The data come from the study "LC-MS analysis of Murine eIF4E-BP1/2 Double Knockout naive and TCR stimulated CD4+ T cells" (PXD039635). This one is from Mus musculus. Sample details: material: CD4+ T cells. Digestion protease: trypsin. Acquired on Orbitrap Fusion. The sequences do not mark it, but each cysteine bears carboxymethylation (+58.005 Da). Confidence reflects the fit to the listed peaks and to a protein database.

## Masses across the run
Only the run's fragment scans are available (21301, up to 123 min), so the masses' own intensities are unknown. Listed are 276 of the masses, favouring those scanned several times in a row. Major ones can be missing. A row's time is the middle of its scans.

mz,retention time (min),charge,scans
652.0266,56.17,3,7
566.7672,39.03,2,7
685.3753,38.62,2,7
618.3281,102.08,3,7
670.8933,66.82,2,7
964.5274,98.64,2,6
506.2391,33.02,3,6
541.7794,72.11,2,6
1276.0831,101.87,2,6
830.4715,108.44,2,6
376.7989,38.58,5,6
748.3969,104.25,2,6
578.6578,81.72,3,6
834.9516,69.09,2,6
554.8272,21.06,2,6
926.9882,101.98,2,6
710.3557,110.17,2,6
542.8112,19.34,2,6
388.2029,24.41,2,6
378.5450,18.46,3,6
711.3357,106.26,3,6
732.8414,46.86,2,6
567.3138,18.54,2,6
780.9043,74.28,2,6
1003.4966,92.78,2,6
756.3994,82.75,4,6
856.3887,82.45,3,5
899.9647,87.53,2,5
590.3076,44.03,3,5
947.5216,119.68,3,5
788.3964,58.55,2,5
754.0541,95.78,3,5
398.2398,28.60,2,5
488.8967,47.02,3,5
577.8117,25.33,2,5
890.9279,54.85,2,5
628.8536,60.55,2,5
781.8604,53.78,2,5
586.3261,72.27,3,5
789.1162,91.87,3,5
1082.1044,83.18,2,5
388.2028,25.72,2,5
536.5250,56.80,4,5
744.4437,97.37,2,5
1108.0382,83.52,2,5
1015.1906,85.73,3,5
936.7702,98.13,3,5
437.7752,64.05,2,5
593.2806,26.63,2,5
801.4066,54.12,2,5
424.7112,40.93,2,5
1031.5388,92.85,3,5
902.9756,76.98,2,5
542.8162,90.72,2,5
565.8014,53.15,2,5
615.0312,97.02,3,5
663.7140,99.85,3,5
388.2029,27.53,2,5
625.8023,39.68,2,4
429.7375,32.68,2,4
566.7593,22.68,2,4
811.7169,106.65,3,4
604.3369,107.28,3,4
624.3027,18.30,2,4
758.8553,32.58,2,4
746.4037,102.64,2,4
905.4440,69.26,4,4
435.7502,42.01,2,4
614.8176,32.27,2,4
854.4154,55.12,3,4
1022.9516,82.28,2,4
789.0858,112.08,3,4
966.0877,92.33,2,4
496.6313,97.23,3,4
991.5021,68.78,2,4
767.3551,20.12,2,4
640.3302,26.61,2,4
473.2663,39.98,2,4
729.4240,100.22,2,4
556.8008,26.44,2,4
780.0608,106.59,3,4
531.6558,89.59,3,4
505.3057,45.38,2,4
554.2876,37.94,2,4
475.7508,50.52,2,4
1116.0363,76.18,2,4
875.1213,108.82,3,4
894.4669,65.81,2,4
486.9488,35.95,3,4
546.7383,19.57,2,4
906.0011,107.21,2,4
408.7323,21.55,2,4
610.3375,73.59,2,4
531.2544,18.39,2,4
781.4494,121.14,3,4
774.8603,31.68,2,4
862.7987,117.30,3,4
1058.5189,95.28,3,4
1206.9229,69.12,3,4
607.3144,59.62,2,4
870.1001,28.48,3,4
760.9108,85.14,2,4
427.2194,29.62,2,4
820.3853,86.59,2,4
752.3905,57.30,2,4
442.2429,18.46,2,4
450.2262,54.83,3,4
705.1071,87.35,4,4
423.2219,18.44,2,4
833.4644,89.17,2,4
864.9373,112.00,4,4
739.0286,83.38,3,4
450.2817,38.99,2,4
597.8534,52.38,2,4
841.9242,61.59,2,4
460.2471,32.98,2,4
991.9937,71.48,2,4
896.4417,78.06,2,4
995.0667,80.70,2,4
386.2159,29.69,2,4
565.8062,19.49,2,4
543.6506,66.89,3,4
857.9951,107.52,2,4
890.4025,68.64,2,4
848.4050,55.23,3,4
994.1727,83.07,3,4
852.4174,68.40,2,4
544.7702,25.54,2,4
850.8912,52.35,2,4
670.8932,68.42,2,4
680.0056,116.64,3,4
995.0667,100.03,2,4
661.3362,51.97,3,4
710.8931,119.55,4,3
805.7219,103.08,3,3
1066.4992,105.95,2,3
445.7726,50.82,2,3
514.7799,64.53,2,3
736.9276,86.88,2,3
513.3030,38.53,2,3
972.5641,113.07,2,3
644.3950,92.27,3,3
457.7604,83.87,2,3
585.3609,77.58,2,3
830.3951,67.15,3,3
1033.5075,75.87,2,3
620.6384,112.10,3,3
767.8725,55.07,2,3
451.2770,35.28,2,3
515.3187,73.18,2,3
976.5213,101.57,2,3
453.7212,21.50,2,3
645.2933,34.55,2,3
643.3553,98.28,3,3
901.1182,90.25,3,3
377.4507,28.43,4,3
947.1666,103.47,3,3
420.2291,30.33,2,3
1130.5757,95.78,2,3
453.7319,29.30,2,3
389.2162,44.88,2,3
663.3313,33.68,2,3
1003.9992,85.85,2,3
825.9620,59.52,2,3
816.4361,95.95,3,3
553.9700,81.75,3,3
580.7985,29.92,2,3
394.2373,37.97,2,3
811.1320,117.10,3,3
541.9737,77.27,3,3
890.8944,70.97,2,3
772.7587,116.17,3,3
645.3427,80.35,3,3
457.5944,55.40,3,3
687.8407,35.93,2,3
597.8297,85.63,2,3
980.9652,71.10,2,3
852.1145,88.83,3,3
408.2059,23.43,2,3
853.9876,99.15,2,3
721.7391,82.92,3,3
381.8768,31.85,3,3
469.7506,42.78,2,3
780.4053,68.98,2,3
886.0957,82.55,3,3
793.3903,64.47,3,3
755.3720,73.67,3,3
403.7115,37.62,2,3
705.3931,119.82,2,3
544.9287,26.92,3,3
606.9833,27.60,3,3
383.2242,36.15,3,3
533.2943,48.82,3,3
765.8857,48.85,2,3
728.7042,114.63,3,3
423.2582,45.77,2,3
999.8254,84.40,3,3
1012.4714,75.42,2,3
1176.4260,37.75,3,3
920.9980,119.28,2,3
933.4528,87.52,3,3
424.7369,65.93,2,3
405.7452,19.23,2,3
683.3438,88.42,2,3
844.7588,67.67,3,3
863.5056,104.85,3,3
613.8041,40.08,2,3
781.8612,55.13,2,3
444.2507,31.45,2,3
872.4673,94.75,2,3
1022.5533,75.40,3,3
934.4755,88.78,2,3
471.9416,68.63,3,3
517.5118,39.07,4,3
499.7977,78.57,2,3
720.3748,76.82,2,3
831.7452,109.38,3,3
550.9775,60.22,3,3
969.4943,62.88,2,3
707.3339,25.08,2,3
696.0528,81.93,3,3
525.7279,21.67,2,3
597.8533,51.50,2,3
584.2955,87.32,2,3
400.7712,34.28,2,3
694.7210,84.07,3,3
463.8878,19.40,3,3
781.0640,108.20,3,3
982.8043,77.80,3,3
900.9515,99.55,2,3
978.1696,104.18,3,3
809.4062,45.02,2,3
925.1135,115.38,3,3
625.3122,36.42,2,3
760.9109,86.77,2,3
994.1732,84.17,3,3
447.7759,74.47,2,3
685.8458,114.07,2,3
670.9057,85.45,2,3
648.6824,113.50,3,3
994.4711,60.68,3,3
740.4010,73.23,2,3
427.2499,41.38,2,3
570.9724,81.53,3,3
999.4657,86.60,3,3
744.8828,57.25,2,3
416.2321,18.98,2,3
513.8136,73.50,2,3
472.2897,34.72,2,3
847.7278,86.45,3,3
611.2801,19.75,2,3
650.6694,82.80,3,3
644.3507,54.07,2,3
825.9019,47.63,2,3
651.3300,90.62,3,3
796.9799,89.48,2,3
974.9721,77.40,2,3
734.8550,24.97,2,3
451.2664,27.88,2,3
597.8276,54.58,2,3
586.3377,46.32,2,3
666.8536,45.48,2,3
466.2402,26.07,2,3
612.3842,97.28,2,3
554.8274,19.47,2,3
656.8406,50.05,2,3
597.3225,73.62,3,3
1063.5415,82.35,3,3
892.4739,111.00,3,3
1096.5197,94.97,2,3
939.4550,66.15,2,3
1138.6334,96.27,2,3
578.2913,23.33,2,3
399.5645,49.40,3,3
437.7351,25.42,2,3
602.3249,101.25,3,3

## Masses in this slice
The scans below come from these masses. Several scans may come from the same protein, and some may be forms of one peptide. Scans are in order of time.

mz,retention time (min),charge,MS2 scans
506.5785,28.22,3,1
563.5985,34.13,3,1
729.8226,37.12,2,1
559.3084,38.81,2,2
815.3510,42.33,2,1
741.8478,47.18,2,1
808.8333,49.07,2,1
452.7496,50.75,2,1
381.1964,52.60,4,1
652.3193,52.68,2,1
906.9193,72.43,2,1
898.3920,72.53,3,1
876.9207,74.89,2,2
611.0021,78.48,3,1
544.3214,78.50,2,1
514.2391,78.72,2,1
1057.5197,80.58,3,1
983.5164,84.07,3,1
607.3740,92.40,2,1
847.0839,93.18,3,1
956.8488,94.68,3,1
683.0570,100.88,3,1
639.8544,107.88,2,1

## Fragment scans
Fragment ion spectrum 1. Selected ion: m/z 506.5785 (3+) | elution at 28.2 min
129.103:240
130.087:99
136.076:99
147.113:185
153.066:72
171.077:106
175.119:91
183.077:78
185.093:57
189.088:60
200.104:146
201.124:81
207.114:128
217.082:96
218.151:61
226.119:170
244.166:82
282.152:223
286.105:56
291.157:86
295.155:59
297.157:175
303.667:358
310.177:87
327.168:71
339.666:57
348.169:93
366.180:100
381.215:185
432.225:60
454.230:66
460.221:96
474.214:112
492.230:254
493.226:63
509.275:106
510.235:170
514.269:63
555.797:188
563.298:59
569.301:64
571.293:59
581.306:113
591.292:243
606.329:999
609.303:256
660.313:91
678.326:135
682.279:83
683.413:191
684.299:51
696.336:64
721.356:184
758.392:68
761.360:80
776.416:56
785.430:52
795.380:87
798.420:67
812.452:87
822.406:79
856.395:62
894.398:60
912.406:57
Peak labels: 147.113 is y1, 310.177 is y2, 381.215 is y3, 509.275 is y4, 606.329 is y5, 303.667 is y5²⁺, 721.356 is y6, 822.406 is y7, 366.180 is b3, 510.235 is b5, 609.303 is b6, 696.336 is b7, 912.406 is b9, 129.103 is y1-H2O, 130.087 is y1-NH3, 295.155 is y5-NH3²⁺, 348.169 is b3-H2O, 591.292 is b6-H2O, 678.326 is b7-H2O, 339.666 is b7-H2O²⁺, 894.398 is b9-H2O, 201.124 is a2, 581.306 is a6, 171.077 is int(ST-H2O), 189.088 is int(ST), 200.104 is int(QA), 217.082 is int(TD), 226.119 is int(PQ), 297.157 is int(PQA), 460.221 is int(PQAY), 136.076 is Y immonium
Likeliest peptide: EVHSGVSTDPQAYK
Confidence in the match: 0.99
Protein: T-cell receptor beta-2 chain C region (P01851)

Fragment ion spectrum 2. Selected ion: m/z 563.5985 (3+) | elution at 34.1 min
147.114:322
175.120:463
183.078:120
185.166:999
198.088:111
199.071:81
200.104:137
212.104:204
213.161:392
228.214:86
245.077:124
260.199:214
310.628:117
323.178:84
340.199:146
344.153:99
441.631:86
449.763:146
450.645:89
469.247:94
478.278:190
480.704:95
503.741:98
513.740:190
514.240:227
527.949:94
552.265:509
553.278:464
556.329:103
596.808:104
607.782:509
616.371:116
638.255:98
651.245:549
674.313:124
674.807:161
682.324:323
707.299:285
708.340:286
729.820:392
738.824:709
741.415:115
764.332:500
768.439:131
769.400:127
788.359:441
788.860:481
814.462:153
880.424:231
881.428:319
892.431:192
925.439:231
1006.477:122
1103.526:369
Peak labels: 175.120 is y1, 651.245 is y5, 764.332 is y6, 892.431 is y7, 1006.477 is y8, 503.741 is y8²⁺, 1103.526 is y9, 552.265 is y9²⁺, 674.313 is y11²⁺, 738.824 is y12²⁺, 788.359 is y13²⁺, 213.161 is b2, 344.153 is y3-NH3, 607.782 is y10-H2O²⁺, 729.820 is y12-H2O²⁺, 185.166 is a2, 212.104 is int(PN), 245.077 is int(ED), 340.199 is int(PNK), 469.247 is int(EPNK), 788.860 is y13²⁺ 13C
Likeliest peptide: IVEDEPNKICEADR
Confidence in the match: 0.99
Protein: Exportin-2 (Cse1l, Q9ERK4)

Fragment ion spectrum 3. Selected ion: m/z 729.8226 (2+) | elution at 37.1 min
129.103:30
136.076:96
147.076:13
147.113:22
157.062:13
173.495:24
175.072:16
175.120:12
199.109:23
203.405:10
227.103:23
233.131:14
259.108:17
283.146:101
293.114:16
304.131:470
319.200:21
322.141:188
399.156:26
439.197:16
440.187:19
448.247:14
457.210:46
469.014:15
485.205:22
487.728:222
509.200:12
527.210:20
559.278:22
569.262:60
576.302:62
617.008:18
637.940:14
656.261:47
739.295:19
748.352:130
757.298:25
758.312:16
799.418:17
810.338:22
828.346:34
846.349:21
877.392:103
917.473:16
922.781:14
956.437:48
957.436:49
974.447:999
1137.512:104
Peak labels: 147.113 is y1, 319.200 is y3, 448.247 is y4, 576.302 is y5, 748.352 is y7, 877.392 is y8, 439.197 is y8²⁺, 974.447 is y9, 487.728 is y9²⁺, 1137.512 is y10, 569.262 is y10²⁺, 175.072 is b2, 322.141 is b3, 485.205 is b4, 129.103 is y1-H2O, 559.278 is y5-NH3, 956.437 is y9-H2O, 157.062 is b2-H2O, 304.131 is b3-H2O, 147.076 is a2, 457.210 is a4, 199.109 is int(PE-CO), 227.103 is int(PE), 399.156 is int(PEGD), 527.210 is int(PEGDQ), 656.261 is int(PEGDQE), 136.076 is Y immonium, 957.436 is y9-H2O 13C
Likeliest peptide: SSFYPEGDQETAK
Confidence in the match: 0.99
Protein: Bcl-2-associated transcription factor 1 (Bclaf1, Q8K019)

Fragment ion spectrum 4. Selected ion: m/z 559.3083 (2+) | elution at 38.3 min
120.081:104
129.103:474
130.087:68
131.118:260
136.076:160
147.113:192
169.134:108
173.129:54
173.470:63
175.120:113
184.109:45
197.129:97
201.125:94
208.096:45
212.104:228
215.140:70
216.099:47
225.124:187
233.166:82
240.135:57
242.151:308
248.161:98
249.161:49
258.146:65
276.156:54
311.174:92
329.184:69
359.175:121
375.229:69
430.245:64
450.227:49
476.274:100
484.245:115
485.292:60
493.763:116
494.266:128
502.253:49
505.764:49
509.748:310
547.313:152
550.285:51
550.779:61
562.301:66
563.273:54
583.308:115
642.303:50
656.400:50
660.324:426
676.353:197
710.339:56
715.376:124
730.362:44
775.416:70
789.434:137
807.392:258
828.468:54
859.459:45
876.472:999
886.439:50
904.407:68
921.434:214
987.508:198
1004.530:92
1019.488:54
Peak labels: 147.113 is y1, 276.156 is y2, 375.229 is y3, 476.274 is y4, 547.313 is y5, 676.353 is y6, 789.434 is y7, 876.472 is y8, 1004.530 is y9, 242.151 is b2, 329.184 is b3, 129.103 is y1-H2O, 130.087 is y1-NH3, 258.146 is y2-H2O, 987.508 is y9-NH3, 493.763 is y9-H2O²⁺, 225.124 is b2-NH3, 311.174 is b3-H2O, 494.266 is y9-H2O²⁺ 13C
Likeliest peptide: IQSLEATVEK
Confidence in the match: 0.99
Protein: TBC1 domain family member 1 (Tbc1d1, Q60949)

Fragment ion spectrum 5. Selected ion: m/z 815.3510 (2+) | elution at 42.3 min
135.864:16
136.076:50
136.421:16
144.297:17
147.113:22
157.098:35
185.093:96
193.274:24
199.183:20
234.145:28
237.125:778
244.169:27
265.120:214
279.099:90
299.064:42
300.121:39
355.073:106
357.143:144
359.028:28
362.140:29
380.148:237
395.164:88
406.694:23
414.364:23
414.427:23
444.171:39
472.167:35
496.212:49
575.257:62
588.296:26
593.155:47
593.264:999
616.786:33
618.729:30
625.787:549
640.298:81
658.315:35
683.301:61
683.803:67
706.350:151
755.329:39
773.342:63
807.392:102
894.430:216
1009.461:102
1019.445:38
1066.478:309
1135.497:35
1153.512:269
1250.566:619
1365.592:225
Peak labels: 147.113 is y1, 234.145 is y2, 395.164 is y3, 496.212 is y4, 593.264 is y5, 706.350 is y6, 807.392 is y7, 894.430 is y8, 1009.461 is y9, 1066.478 is y10, 1153.512 is y11, 1250.566 is y12, 625.787 is y12²⁺, 1365.592 is y13, 683.301 is y13²⁺, 265.120 is b2, 380.148 is b3, 575.257 is y5-H2O, 1135.497 is y11-H2O, 616.786 is y12-H2O²⁺, 362.140 is b3-H2O, 1019.445 is b10-H2O, 237.125 is a2, 157.098 is int(PS-CO), 185.093 is int(PS), 279.099 is int(YD), 300.121 is int(DPS), 357.143 is int(DPSG), 136.076 is Y immonium, 683.803 is y13²⁺ 13C
Likeliest peptide: TYDPSGDSTLPTCSK
Confidence in the match: 0.99
Protein: Nucleolar protein 58 (Nop58, Q6DFW4)

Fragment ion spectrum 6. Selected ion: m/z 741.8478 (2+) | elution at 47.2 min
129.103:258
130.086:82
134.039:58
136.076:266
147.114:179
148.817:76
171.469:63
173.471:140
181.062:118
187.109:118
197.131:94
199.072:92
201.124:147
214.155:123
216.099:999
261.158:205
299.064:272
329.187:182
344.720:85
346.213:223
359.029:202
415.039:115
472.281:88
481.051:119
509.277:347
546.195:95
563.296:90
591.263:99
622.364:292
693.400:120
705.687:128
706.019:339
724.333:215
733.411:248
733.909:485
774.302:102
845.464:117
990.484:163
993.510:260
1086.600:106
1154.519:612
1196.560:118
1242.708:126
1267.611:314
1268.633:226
Peak labels: 147.114 is y1, 346.213 is y3, 509.277 is y4, 622.364 is y5, 693.400 is y6, 993.510 is y9, 1154.519 is y10, 1267.611 is y11, 216.099 is b2, 329.187 is b3, 129.103 is y1-H2O, 130.086 is y1-NH3, 199.072 is b2-NH3, 136.076 is Y immonium
Likeliest peptide: SQICDNAALYAQK
Confidence in the match: 0.99
Protein: Exportin-2 (Cse1l, Q9ERK4)

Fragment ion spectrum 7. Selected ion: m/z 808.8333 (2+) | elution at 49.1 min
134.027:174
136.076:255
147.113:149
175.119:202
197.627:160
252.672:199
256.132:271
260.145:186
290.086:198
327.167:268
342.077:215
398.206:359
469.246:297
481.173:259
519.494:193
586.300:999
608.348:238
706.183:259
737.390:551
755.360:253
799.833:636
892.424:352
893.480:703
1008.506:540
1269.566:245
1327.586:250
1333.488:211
Peak labels: 147.113 is y1, 608.348 is y5, 737.390 is y6, 893.480 is y8, 1008.506 is y9, 1327.586 is y12, 290.086 is b2, 706.183 is b6-H2O, 799.833 is parent-H2O²⁺, 136.076 is Y immonium
Likeliest peptide: QCCGTDGVEANYIK
Confidence in the match: 0.90
Protein: Splicing factor 3B subunit 1 (Sf3b1, Q99NB9)

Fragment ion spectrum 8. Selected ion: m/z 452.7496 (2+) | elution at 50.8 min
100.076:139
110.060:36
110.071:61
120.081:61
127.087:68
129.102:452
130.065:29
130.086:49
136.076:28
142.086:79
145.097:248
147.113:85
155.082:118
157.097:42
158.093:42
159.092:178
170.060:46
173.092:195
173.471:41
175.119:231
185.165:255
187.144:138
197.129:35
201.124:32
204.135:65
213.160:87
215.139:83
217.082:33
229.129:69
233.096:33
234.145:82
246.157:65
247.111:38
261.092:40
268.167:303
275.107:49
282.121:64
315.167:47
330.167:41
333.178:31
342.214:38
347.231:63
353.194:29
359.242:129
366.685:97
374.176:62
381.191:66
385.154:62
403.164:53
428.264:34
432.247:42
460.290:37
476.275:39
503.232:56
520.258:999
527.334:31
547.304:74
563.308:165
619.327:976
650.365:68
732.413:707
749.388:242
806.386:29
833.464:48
Peak labels: 175.119 is y1, 246.157 is y2, 359.242 is y3, 520.258 is y4, 619.327 is y5, 732.413 is y6, 833.464 is y7, 173.092 is b2, 158.093 is y1-NH3, 229.129 is y2-NH3, 342.214 is y3-NH3, 503.232 is y4-NH3, 155.082 is b2-H2O, 268.167 is b3-H2O, 145.097 is a2, 185.165 is int(LV-CO), 187.144 is int(TL-CO), 197.129 is int(TL-H2O), 213.160 is int(LV), 215.139 is int(TL), 233.096 is int(VC-CO), 247.111 is int(CL-CO), 261.092 is int(VC), 275.107 is int(CL), 374.176 is int(LVC)
Likeliest peptide: ATLVCLAR
Confidence in the match: 0.99
Protein: T-cell receptor beta-2 chain C region (P01851)

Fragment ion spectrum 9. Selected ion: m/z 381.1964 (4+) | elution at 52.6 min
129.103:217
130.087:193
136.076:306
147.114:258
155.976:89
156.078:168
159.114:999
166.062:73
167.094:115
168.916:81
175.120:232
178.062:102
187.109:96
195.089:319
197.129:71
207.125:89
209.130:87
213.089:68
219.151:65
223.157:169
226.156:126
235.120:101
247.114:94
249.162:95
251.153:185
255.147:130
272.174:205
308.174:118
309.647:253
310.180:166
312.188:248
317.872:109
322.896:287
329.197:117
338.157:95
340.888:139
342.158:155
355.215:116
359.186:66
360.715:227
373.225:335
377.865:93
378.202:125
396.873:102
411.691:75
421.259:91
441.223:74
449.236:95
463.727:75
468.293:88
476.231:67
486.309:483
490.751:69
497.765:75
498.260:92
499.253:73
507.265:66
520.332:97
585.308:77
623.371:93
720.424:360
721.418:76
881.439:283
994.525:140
Peak labels: 175.120 is y1, 272.174 is y2, 373.225 is y3, 486.309 is y4, 623.371 is y5, 312.188 is y5²⁺, 720.424 is y6, 360.715 is y6²⁺, 881.439 is y7, 441.223 is y7²⁺, 994.525 is y8, 497.765 is y8²⁺, 377.865 is y9³⁺, 396.873 is y10³⁺, 187.109 is b2, 255.147 is y2-NH3, 355.215 is y3-H2O, 468.293 is y4-H2O, 159.114 is a2, 167.094 is int(GH-CO), 195.089 is int(GH), 207.125 is int(PH-CO), 223.157 is int(HI-CO), 235.120 is int(PH), 251.153 is int(HI), 308.174 is int(GHI), 342.158 is int(FGH), 378.202 is y9³⁺ 13C
Likeliest peptide: SVFGHICPHLTPR
Confidence in the match: 0.99
Protein: Myb-binding protein 1A (Mybbp1a, Q7TPV4)

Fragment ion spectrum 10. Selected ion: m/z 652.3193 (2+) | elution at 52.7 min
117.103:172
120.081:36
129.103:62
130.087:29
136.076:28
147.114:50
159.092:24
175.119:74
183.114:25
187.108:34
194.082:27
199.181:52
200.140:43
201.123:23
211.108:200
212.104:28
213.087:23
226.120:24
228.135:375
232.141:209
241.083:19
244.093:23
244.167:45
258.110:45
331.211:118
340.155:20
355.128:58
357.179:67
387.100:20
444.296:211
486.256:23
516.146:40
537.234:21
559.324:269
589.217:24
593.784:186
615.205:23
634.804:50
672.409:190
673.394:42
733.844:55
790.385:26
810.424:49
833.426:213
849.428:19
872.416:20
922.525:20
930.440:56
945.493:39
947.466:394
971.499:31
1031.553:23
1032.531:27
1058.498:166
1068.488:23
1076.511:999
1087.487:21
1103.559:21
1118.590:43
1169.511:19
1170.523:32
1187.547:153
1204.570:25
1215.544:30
Peak labels: 175.119 is y1, 232.141 is y2, 331.211 is y3, 444.296 is y4, 559.324 is y5, 672.409 is y6, 833.426 is y7, 947.466 is y8, 1076.511 is y9, 1204.570 is y10, 228.135 is b2, 357.179 is b3, 930.440 is y8-NH3, 1058.498 is y9-H2O, 1187.547 is y10-NH3, 593.784 is y10-H2O²⁺, 211.108 is b2-NH3, 340.155 is b3-NH3, 200.140 is a2, 244.093 is int(EN), 258.110 is int(QE)
Likeliest peptide: VQENCIDLVGR
Confidence in the match: 0.99
Protein: Splicing factor 3B subunit 1 (Sf3b1, Q99NB9)

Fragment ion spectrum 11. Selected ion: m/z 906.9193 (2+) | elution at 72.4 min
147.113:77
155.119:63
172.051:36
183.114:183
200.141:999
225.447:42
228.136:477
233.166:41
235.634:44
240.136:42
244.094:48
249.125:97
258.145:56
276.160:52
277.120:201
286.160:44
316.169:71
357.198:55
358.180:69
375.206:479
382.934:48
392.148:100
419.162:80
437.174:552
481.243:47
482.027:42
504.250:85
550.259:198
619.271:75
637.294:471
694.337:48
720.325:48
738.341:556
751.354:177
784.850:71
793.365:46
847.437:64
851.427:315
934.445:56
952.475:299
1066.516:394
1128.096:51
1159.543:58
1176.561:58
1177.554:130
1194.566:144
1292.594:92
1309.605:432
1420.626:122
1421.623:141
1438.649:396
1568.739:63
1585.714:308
Peak labels: 147.113 is y1, 276.160 is y2, 437.174 is y3, 550.259 is y4, 637.294 is y5, 738.341 is y6, 851.427 is y7, 952.475 is y8, 1066.516 is y9, 1194.566 is y10, 1309.605 is y11, 1438.649 is y12, 1585.714 is y13, 793.365 is y13²⁺, 228.136 is b2, 375.206 is b3, 504.250 is b4, 619.271 is b5, 1176.561 is b10, 258.145 is y2-H2O, 419.162 is y3-H2O, 720.325 is y6-H2O, 1177.554 is y10-NH3, 1292.594 is y11-NH3, 1420.626 is y12-H2O, 1421.623 is y12-NH3, 784.850 is y13-NH3²⁺, 357.198 is b3-H2O, 358.180 is b3-NH3, 1159.543 is b10-NH3, 200.141 is a2, 244.094 is int(DQ), 249.125 is int(FE-CO), 277.120 is int(FE), 392.148 is int(FED)
Likeliest peptide: NLFEDQNTLTSICEK
Confidence in the match: 0.99
Protein: Exportin-2 (Cse1l, Q9ERK4)

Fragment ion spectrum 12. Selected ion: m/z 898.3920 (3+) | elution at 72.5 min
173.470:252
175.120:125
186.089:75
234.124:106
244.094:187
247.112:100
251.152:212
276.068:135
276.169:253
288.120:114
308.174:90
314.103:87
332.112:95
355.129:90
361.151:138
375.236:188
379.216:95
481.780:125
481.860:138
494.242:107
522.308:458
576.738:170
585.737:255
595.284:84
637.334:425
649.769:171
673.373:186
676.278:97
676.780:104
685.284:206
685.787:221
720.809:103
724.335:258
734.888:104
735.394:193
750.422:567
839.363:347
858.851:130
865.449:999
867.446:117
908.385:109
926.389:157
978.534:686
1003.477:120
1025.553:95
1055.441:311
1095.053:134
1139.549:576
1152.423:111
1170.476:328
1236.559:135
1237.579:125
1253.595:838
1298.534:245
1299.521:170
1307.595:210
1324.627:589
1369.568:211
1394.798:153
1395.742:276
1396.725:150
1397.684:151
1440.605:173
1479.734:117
Peak labels: 175.120 is y1, 276.169 is y2, 375.236 is y3, 522.308 is y4, 637.334 is y5, 750.422 is y6, 865.449 is y7, 978.534 is y8, 1139.549 is y9, 1253.595 is y10, 1324.627 is y11, 251.152 is b2, 308.174 is b3, 379.216 is b4, 494.242 is b5, 595.284 is b6, 724.335 is b7, 839.363 is b8, 926.389 is b9, 1055.441 is b10, 1170.476 is b11, 585.737 is b11²⁺, 1298.534 is b12, 649.769 is b12²⁺, 1369.568 is b13, 685.284 is b13²⁺, 1440.605 is b14, 720.809 is b14²⁺, 1236.559 is y10-NH3, 1307.595 is y11-NH3, 908.385 is b9-H2O, 576.738 is b11-H2O²⁺, 676.278 is b13-H2O²⁺, 676.780 is b13-NH3²⁺, 186.089 is int(AN), 244.094 is int(DQ), 276.068 is int(NC), 288.120 is int(ADT), 314.103 is int(EDS-H2O), 332.112 is int(EDS), 685.787 is b13²⁺ 13C
Likeliest peptide: LHGADTEDSEDQAANCLDLDFVTR
Confidence in the match: 0.99
Protein: Myb-binding protein 1A (Mybbp1a, Q7TPV4)

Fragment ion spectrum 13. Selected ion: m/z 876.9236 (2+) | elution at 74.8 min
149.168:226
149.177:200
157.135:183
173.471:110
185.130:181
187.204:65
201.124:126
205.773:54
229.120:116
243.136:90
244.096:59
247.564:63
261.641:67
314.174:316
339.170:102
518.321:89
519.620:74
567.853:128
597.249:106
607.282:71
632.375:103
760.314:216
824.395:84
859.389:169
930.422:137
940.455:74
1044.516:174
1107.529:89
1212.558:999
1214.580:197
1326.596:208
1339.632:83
Peak labels: 597.249 is y4, 760.314 is y5, 859.389 is y6, 930.422 is y7, 1212.558 is y10, 1326.596 is y11, 185.130 is b2, 314.174 is b3, 157.135 is a2, 243.136 is int(IE)
Likeliest peptide: AIELNPANAVYFCNR
Confidence in the match: 0.99
Protein: Small glutamine-rich tetratricopeptide repeat-containing protein alpha (Sgta, Q8BJU0)

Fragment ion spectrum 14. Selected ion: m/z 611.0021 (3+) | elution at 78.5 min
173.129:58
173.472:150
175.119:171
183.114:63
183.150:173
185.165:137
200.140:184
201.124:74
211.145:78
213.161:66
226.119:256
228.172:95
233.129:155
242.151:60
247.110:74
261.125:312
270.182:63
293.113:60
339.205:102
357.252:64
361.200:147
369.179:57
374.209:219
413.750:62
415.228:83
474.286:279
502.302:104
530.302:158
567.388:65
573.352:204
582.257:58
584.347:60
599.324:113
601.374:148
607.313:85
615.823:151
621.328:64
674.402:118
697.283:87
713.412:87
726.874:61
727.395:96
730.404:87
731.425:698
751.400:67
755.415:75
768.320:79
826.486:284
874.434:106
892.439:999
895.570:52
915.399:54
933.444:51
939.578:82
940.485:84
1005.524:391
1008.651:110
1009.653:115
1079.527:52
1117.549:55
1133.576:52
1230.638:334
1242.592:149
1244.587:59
Peak labels: 175.119 is y1, 361.200 is y2, 474.286 is y3, 573.352 is y4, 674.402 is y5, 731.425 is y6, 892.439 is y7, 1005.524 is y8, 1133.576 is y9, 1230.638 is y10, 615.823 is y10²⁺, 228.172 is b2, 601.374 is b5, 826.486 is b7, 413.750 is b7²⁺, 939.578 is b8, 713.412 is y6-H2O, 874.434 is y7-H2O, 607.313 is y10-NH3²⁺, 211.145 is b2-NH3, 584.347 is b5-NH3, 727.395 is b13-NH3²⁺, 173.129 is int(TV-CO), 183.114 is int(TV-H2O), 185.165 is int(VL-CO), 201.124 is int(TV), 213.161 is int(VL), 226.119 is int(PQ), 233.129 is int(PY-CO), 242.151 is int(QI), 261.125 is int(PY), 339.205 is int(LPQ), 374.209 is int(PYL), 502.302 is int(KPYL), 599.324 is int(PYLPQ)
Likeliest peptide: VKPYLPQICGTVLWR
Confidence in the match: 0.99
Protein: Splicing factor 3B subunit 1 (Sf3b1, Q99NB9)

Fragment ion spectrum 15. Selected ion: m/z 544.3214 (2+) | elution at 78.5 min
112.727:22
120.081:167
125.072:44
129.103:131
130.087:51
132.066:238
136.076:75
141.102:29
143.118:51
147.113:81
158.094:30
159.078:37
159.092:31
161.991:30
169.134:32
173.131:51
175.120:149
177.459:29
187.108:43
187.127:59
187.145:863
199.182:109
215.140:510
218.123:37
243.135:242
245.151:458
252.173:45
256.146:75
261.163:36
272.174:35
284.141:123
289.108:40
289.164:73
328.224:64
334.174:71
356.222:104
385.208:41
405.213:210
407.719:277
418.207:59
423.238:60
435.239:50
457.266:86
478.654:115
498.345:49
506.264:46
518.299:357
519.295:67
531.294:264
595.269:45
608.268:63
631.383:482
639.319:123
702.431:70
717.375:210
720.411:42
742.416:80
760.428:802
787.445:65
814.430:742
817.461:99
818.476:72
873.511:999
Peak labels: 147.113 is y1, 760.428 is y7, 873.511 is y8, 215.140 is b2, 328.224 is b3, 129.103 is y1-H2O, 130.087 is y1-NH3, 742.416 is y7-H2O, 187.145 is a2
Likeliest peptide: TIIPAKTSEK
Confidence in the match: 0.80
Protein: Myoferlin (Myof, Q69ZN7), if the peptide is right

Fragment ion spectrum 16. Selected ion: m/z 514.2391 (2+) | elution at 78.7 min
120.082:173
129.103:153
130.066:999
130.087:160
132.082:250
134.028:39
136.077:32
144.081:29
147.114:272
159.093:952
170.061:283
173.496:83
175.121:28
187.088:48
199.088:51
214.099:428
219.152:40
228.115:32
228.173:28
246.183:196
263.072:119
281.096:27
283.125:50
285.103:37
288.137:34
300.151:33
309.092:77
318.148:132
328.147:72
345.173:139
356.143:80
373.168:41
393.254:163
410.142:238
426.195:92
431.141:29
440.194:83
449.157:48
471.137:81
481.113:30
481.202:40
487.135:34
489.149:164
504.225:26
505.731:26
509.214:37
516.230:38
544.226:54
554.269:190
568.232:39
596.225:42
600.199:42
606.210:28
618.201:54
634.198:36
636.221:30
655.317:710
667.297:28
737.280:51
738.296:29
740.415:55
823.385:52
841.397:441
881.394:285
Peak labels: 147.114 is y1, 246.183 is y2, 393.254 is y3, 554.269 is y4, 655.317 is y5, 841.397 is y6, 373.168 is b2, 129.103 is y1-H2O, 130.087 is y1-NH3, 228.173 is y2-H2O, 823.385 is y6-H2O, 345.173 is a2, 505.731 is parent-NH3²⁺, 263.072 is int(TC), 281.096 is int(CF-CO), 288.137 is int(WT), 309.092 is int(CF), 410.142 is int(TCF), 509.214 is int(TCFV), 596.225 is int(WTCF), 120.082 is F immonium, 159.093 is W immonium
Likeliest peptide: WWTCFVK
Confidence in the match: 0.99
Protein: Actin-related protein 2/3 complex subunit 3 (Arpc3, Q9JM76)

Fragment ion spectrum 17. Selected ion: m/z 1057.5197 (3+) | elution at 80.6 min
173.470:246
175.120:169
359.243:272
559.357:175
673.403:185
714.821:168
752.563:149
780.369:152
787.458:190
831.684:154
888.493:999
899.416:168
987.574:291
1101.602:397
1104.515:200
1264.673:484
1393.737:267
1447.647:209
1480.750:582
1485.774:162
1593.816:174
Peak labels: 175.120 is y1, 359.243 is y3, 559.357 is y5, 673.403 is y6, 888.493 is y8, 987.574 is y9, 1101.602 is y10, 1264.673 is y11, 1480.750 is y13, 1593.816 is y14, 899.416 is b9-H2O
Likeliest peptide: QTAEESGITNSASSTLLSEYNVTNNSIALR
Confidence in the match: 0.90
Protein: Cell division cycle 5-like protein (Cdc5l, Q6A068)

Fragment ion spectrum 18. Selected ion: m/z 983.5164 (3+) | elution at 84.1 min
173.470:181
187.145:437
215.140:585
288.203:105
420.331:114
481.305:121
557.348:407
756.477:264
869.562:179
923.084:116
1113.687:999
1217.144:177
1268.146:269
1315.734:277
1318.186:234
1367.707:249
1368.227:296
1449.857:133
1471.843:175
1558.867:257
Peak labels: 288.203 is y2, 756.477 is y6, 869.562 is y7, 1113.687 is y9, 557.348 is y9²⁺, 1315.734 is y11, 1471.843 is y13, 1558.867 is y14, 1217.144 is y22²⁺, 1318.186 is y24²⁺, 1367.707 is y25²⁺, 215.140 is b2, 187.145 is a2
Likeliest peptide: TLVTTGYSTEHSISGVSDPFLQVQILR
Confidence in the match: 0.90
Protein: AP-1 complex subunit gamma-like 2 (Ap1g2, O88512)

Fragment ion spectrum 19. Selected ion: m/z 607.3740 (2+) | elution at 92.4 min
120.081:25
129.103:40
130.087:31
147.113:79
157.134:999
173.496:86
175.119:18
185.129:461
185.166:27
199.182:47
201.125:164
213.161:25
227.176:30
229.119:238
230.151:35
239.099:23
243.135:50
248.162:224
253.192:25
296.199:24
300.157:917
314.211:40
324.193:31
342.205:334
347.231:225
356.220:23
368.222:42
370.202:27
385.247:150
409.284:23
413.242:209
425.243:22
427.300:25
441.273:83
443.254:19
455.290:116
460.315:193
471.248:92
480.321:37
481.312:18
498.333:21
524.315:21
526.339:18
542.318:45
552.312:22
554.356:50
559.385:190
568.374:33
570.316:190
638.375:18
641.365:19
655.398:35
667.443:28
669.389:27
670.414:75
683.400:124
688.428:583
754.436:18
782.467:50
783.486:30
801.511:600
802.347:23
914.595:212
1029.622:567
Peak labels: 147.113 is y1, 248.162 is y2, 347.231 is y3, 460.315 is y4, 559.385 is y5, 688.428 is y6, 801.511 is y7, 914.595 is y8, 1029.622 is y9, 185.129 is b2, 300.157 is b3, 413.242 is b4, 754.436 is b7, 129.103 is y1-H2O, 130.087 is y1-NH3, 230.151 is y2-H2O, 670.414 is y6-H2O, 157.134 is a2, 385.247 is a4, 185.166 is int(VL-CO), 199.182 is int(LI-CO), 201.125 is int(VT), 213.161 is int(VL), 227.176 is int(LI), 229.119 is int(LD), 243.135 is int(IE), 296.199 is int(LVT-H2O), 314.211 is int(LVT), 342.205 is int(LDL), 356.220 is int(LIE), 441.273 is int(EVLV), 455.290 is int(LDLI), 471.248 is int(DLIE)
Likeliest peptide: ALDLIEVLVTK
Confidence in the match: 0.99
Protein: Myb-binding protein 1A (Mybbp1a, Q7TPV4)

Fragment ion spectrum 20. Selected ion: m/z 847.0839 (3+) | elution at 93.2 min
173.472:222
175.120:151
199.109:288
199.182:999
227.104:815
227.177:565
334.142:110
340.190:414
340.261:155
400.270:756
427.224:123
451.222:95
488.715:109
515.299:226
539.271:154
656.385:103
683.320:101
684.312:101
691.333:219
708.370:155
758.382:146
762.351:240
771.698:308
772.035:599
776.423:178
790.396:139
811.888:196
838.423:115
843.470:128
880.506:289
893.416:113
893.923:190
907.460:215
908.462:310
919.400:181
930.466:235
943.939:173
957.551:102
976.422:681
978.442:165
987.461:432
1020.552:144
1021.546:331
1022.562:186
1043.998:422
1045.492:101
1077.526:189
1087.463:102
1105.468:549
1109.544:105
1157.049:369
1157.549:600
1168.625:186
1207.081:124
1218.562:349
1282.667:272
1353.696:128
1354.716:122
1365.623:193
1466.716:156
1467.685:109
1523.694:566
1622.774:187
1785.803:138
Peak labels: 175.120 is y1, 400.270 is y3, 515.299 is y4, 758.382 is y6, 919.400 is y7, 976.422 is y8, 488.715 is y8²⁺, 1105.468 is y9, 1218.562 is y10, 1365.623 is y11, 683.320 is y11²⁺, 1523.694 is y13, 762.351 is y13²⁺, 1622.774 is y14, 811.888 is y14²⁺, 1785.803 is y15, 893.416 is y15²⁺, 943.939 is y16²⁺, 987.461 is y17²⁺, 1043.998 is y18²⁺, 1157.049 is y20²⁺, 771.698 is y20³⁺, 227.177 is b2, 1087.463 is y9-H2O, 978.442 is y17-H2O²⁺, 199.182 is a2, 199.109 is int(PE-CO), 227.104 is int(PE), 340.190 is int(IPE), 427.224 is int(PEIS), 451.222 is int(STYV), 691.333 is int(PEISTY), 772.035 is y20³⁺ 13C, 893.923 is y15²⁺ 13C, 1157.549 is y20²⁺ 13C
Likeliest peptide: IIPEISTYVGTFLEGCQDDPKR
Confidence in the match: 0.99
Protein: Myb-binding protein 1A (Mybbp1a, Q7TPV4)

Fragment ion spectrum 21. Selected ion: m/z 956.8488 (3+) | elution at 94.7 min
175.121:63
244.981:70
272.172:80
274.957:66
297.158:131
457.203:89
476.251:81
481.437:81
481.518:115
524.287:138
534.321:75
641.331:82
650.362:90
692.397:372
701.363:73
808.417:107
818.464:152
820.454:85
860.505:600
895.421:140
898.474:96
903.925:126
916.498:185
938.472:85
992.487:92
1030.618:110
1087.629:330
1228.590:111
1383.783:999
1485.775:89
Peak labels: 175.121 is y1, 650.362 is y5, 860.505 is y7, 1030.618 is y9, 1087.629 is y10, 1383.783 is y13, 692.397 is y13²⁺, 476.251 is b4, 916.498 is b8, 1485.775 is b14, 898.474 is b8-H2O, 297.158 is int(QAP), 524.287 is int(PAQGGL)
Likeliest peptide: SFQLQLQAPSGNTIPAQGGLPITQVFR
Confidence in the match: 0.90
Protein: AP-1 complex subunit gamma-like 2 (Ap1g2, O88512)

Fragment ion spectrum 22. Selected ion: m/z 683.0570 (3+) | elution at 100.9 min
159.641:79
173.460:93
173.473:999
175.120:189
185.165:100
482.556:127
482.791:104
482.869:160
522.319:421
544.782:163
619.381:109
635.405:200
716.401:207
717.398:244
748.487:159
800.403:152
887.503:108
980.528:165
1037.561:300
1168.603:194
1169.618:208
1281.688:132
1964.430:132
Peak labels: 175.120 is y1, 522.319 is y4, 635.405 is y5, 748.487 is y6, 1037.561 is y9, 1168.603 is y10, 1281.688 is y11, 185.165 is a2
Likeliest peptide: IVQQIAILMGCAILPHLR
Confidence in the match: 0.90
Protein: Splicing factor 3B subunit 1 (Sf3b1, Q99NB9)

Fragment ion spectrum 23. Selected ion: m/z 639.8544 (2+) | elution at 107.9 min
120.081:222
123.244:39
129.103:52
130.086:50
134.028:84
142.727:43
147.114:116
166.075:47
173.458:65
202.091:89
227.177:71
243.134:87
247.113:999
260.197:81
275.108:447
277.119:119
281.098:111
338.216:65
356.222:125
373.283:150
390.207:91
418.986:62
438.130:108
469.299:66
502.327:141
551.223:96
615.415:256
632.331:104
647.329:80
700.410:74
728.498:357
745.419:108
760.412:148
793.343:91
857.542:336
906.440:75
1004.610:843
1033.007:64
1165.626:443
Peak labels: 147.114 is y1, 260.197 is y2, 373.283 is y3, 502.327 is y4, 615.415 is y5, 728.498 is y6, 857.542 is y7, 1004.610 is y8, 1165.626 is y9, 275.108 is b2, 551.223 is b4, 906.440 is b7, 129.103 is y1-H2O, 130.086 is y1-NH3, 247.113 is a2, 227.177 is int(LL), 243.134 is int(EL), 277.119 is int(FE), 356.222 is int(ELL), 390.207 is int(FEL), 120.081 is F immonium
Likeliest peptide: ICFELLELLK
Confidence in the match: 0.99
Protein: Splicing factor 3B subunit 1 (Sf3b1, Q99NB9)

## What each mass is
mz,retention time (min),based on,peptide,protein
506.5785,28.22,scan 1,EVHSGVSTDPQAYK,T-cell receptor beta-2 chain C region (P01851)
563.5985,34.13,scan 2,IVEDEPNKICEADR,Cse1l
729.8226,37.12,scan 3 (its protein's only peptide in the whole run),SSFYPEGDQETAK,Bclaf1 (rests on one peptide)
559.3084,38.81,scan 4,IQSLEATVEK,Tbc1d1
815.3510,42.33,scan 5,TYDPSGDSTLPTCSK,Nop58
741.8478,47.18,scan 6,SQICDNAALYAQK,Cse1l
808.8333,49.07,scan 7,QCCGTDGVEANYIK,Sf3b1
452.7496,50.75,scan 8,ATLVCLAR,T-cell receptor beta-2 chain C region (P01851)
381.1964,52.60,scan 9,SVFGHICPHLTPR,Mybbp1a
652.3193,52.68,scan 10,VQENCIDLVGR,Sf3b1
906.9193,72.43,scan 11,NLFEDQNTLTSICEK,Cse1l
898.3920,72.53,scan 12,LHGADTEDSEDQAANCLDLDFVTR,Mybbp1a
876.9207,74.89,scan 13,AIELNPANAVYFCNR,Sgta
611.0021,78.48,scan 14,VKPYLPQICGTVLWR,Sf3b1
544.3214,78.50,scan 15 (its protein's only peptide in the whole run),TIIPAKTSEK (uncertain),"Myof, if the peptide is right (rests on one peptide)"
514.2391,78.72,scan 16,WWTCFVK,Arpc3
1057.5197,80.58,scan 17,QTAEESGITNSASSTLLSEYNVTNNSIALR,Cdc5l
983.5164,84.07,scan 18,TLVTTGYSTEHSISGVSDPFLQVQILR,Ap1g2
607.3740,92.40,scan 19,ALDLIEVLVTK,Mybbp1a
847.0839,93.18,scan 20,IIPEISTYVGTFLEGCQDDPKR,Mybbp1a
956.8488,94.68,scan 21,SFQLQLQAPSGNTIPAQGGLPITQVFR,Ap1g2
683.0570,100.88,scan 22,IVQQIAILMGCAILPHLR,Sf3b1
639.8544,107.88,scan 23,ICFELLELLK,Sf3b1

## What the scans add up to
- Scans 1 and 8: 2 peptides of T-cell receptor beta-2 chain C region (P01851). These scans cover residues 27-34 and 51-64 of its 173 residues.
- Scans 2, 6 and 11: 3 peptides of Exportin-2 (Cse1l, Q9ERK4). These scans cover residues 76-89, 269-281 and 332-346 of its 971 residues.
- Scans 7, 10, 14, 22 and 23: 5 peptides of Splicing factor 3B subunit 1 (Sf3b1, Q99NB9). These scans cover residues 667-684, 794-807, 925-939, 1031-1041 and 1058-1067 of its 1304 residues.
- Scans 9, 12, 19 and 20: 4 peptides of Myb-binding protein 1A (Mybbp1a, Q7TPV4). These scans cover residues 346-367, 670-682, 827-837 and 948-971 of its 1344 residues.
- Scans 18 and 21: 2 peptides of AP-1 complex subunit gamma-like 2 (Ap1g2, O88512). These scans cover residues 226-252 and 726-752 of its 791 residues.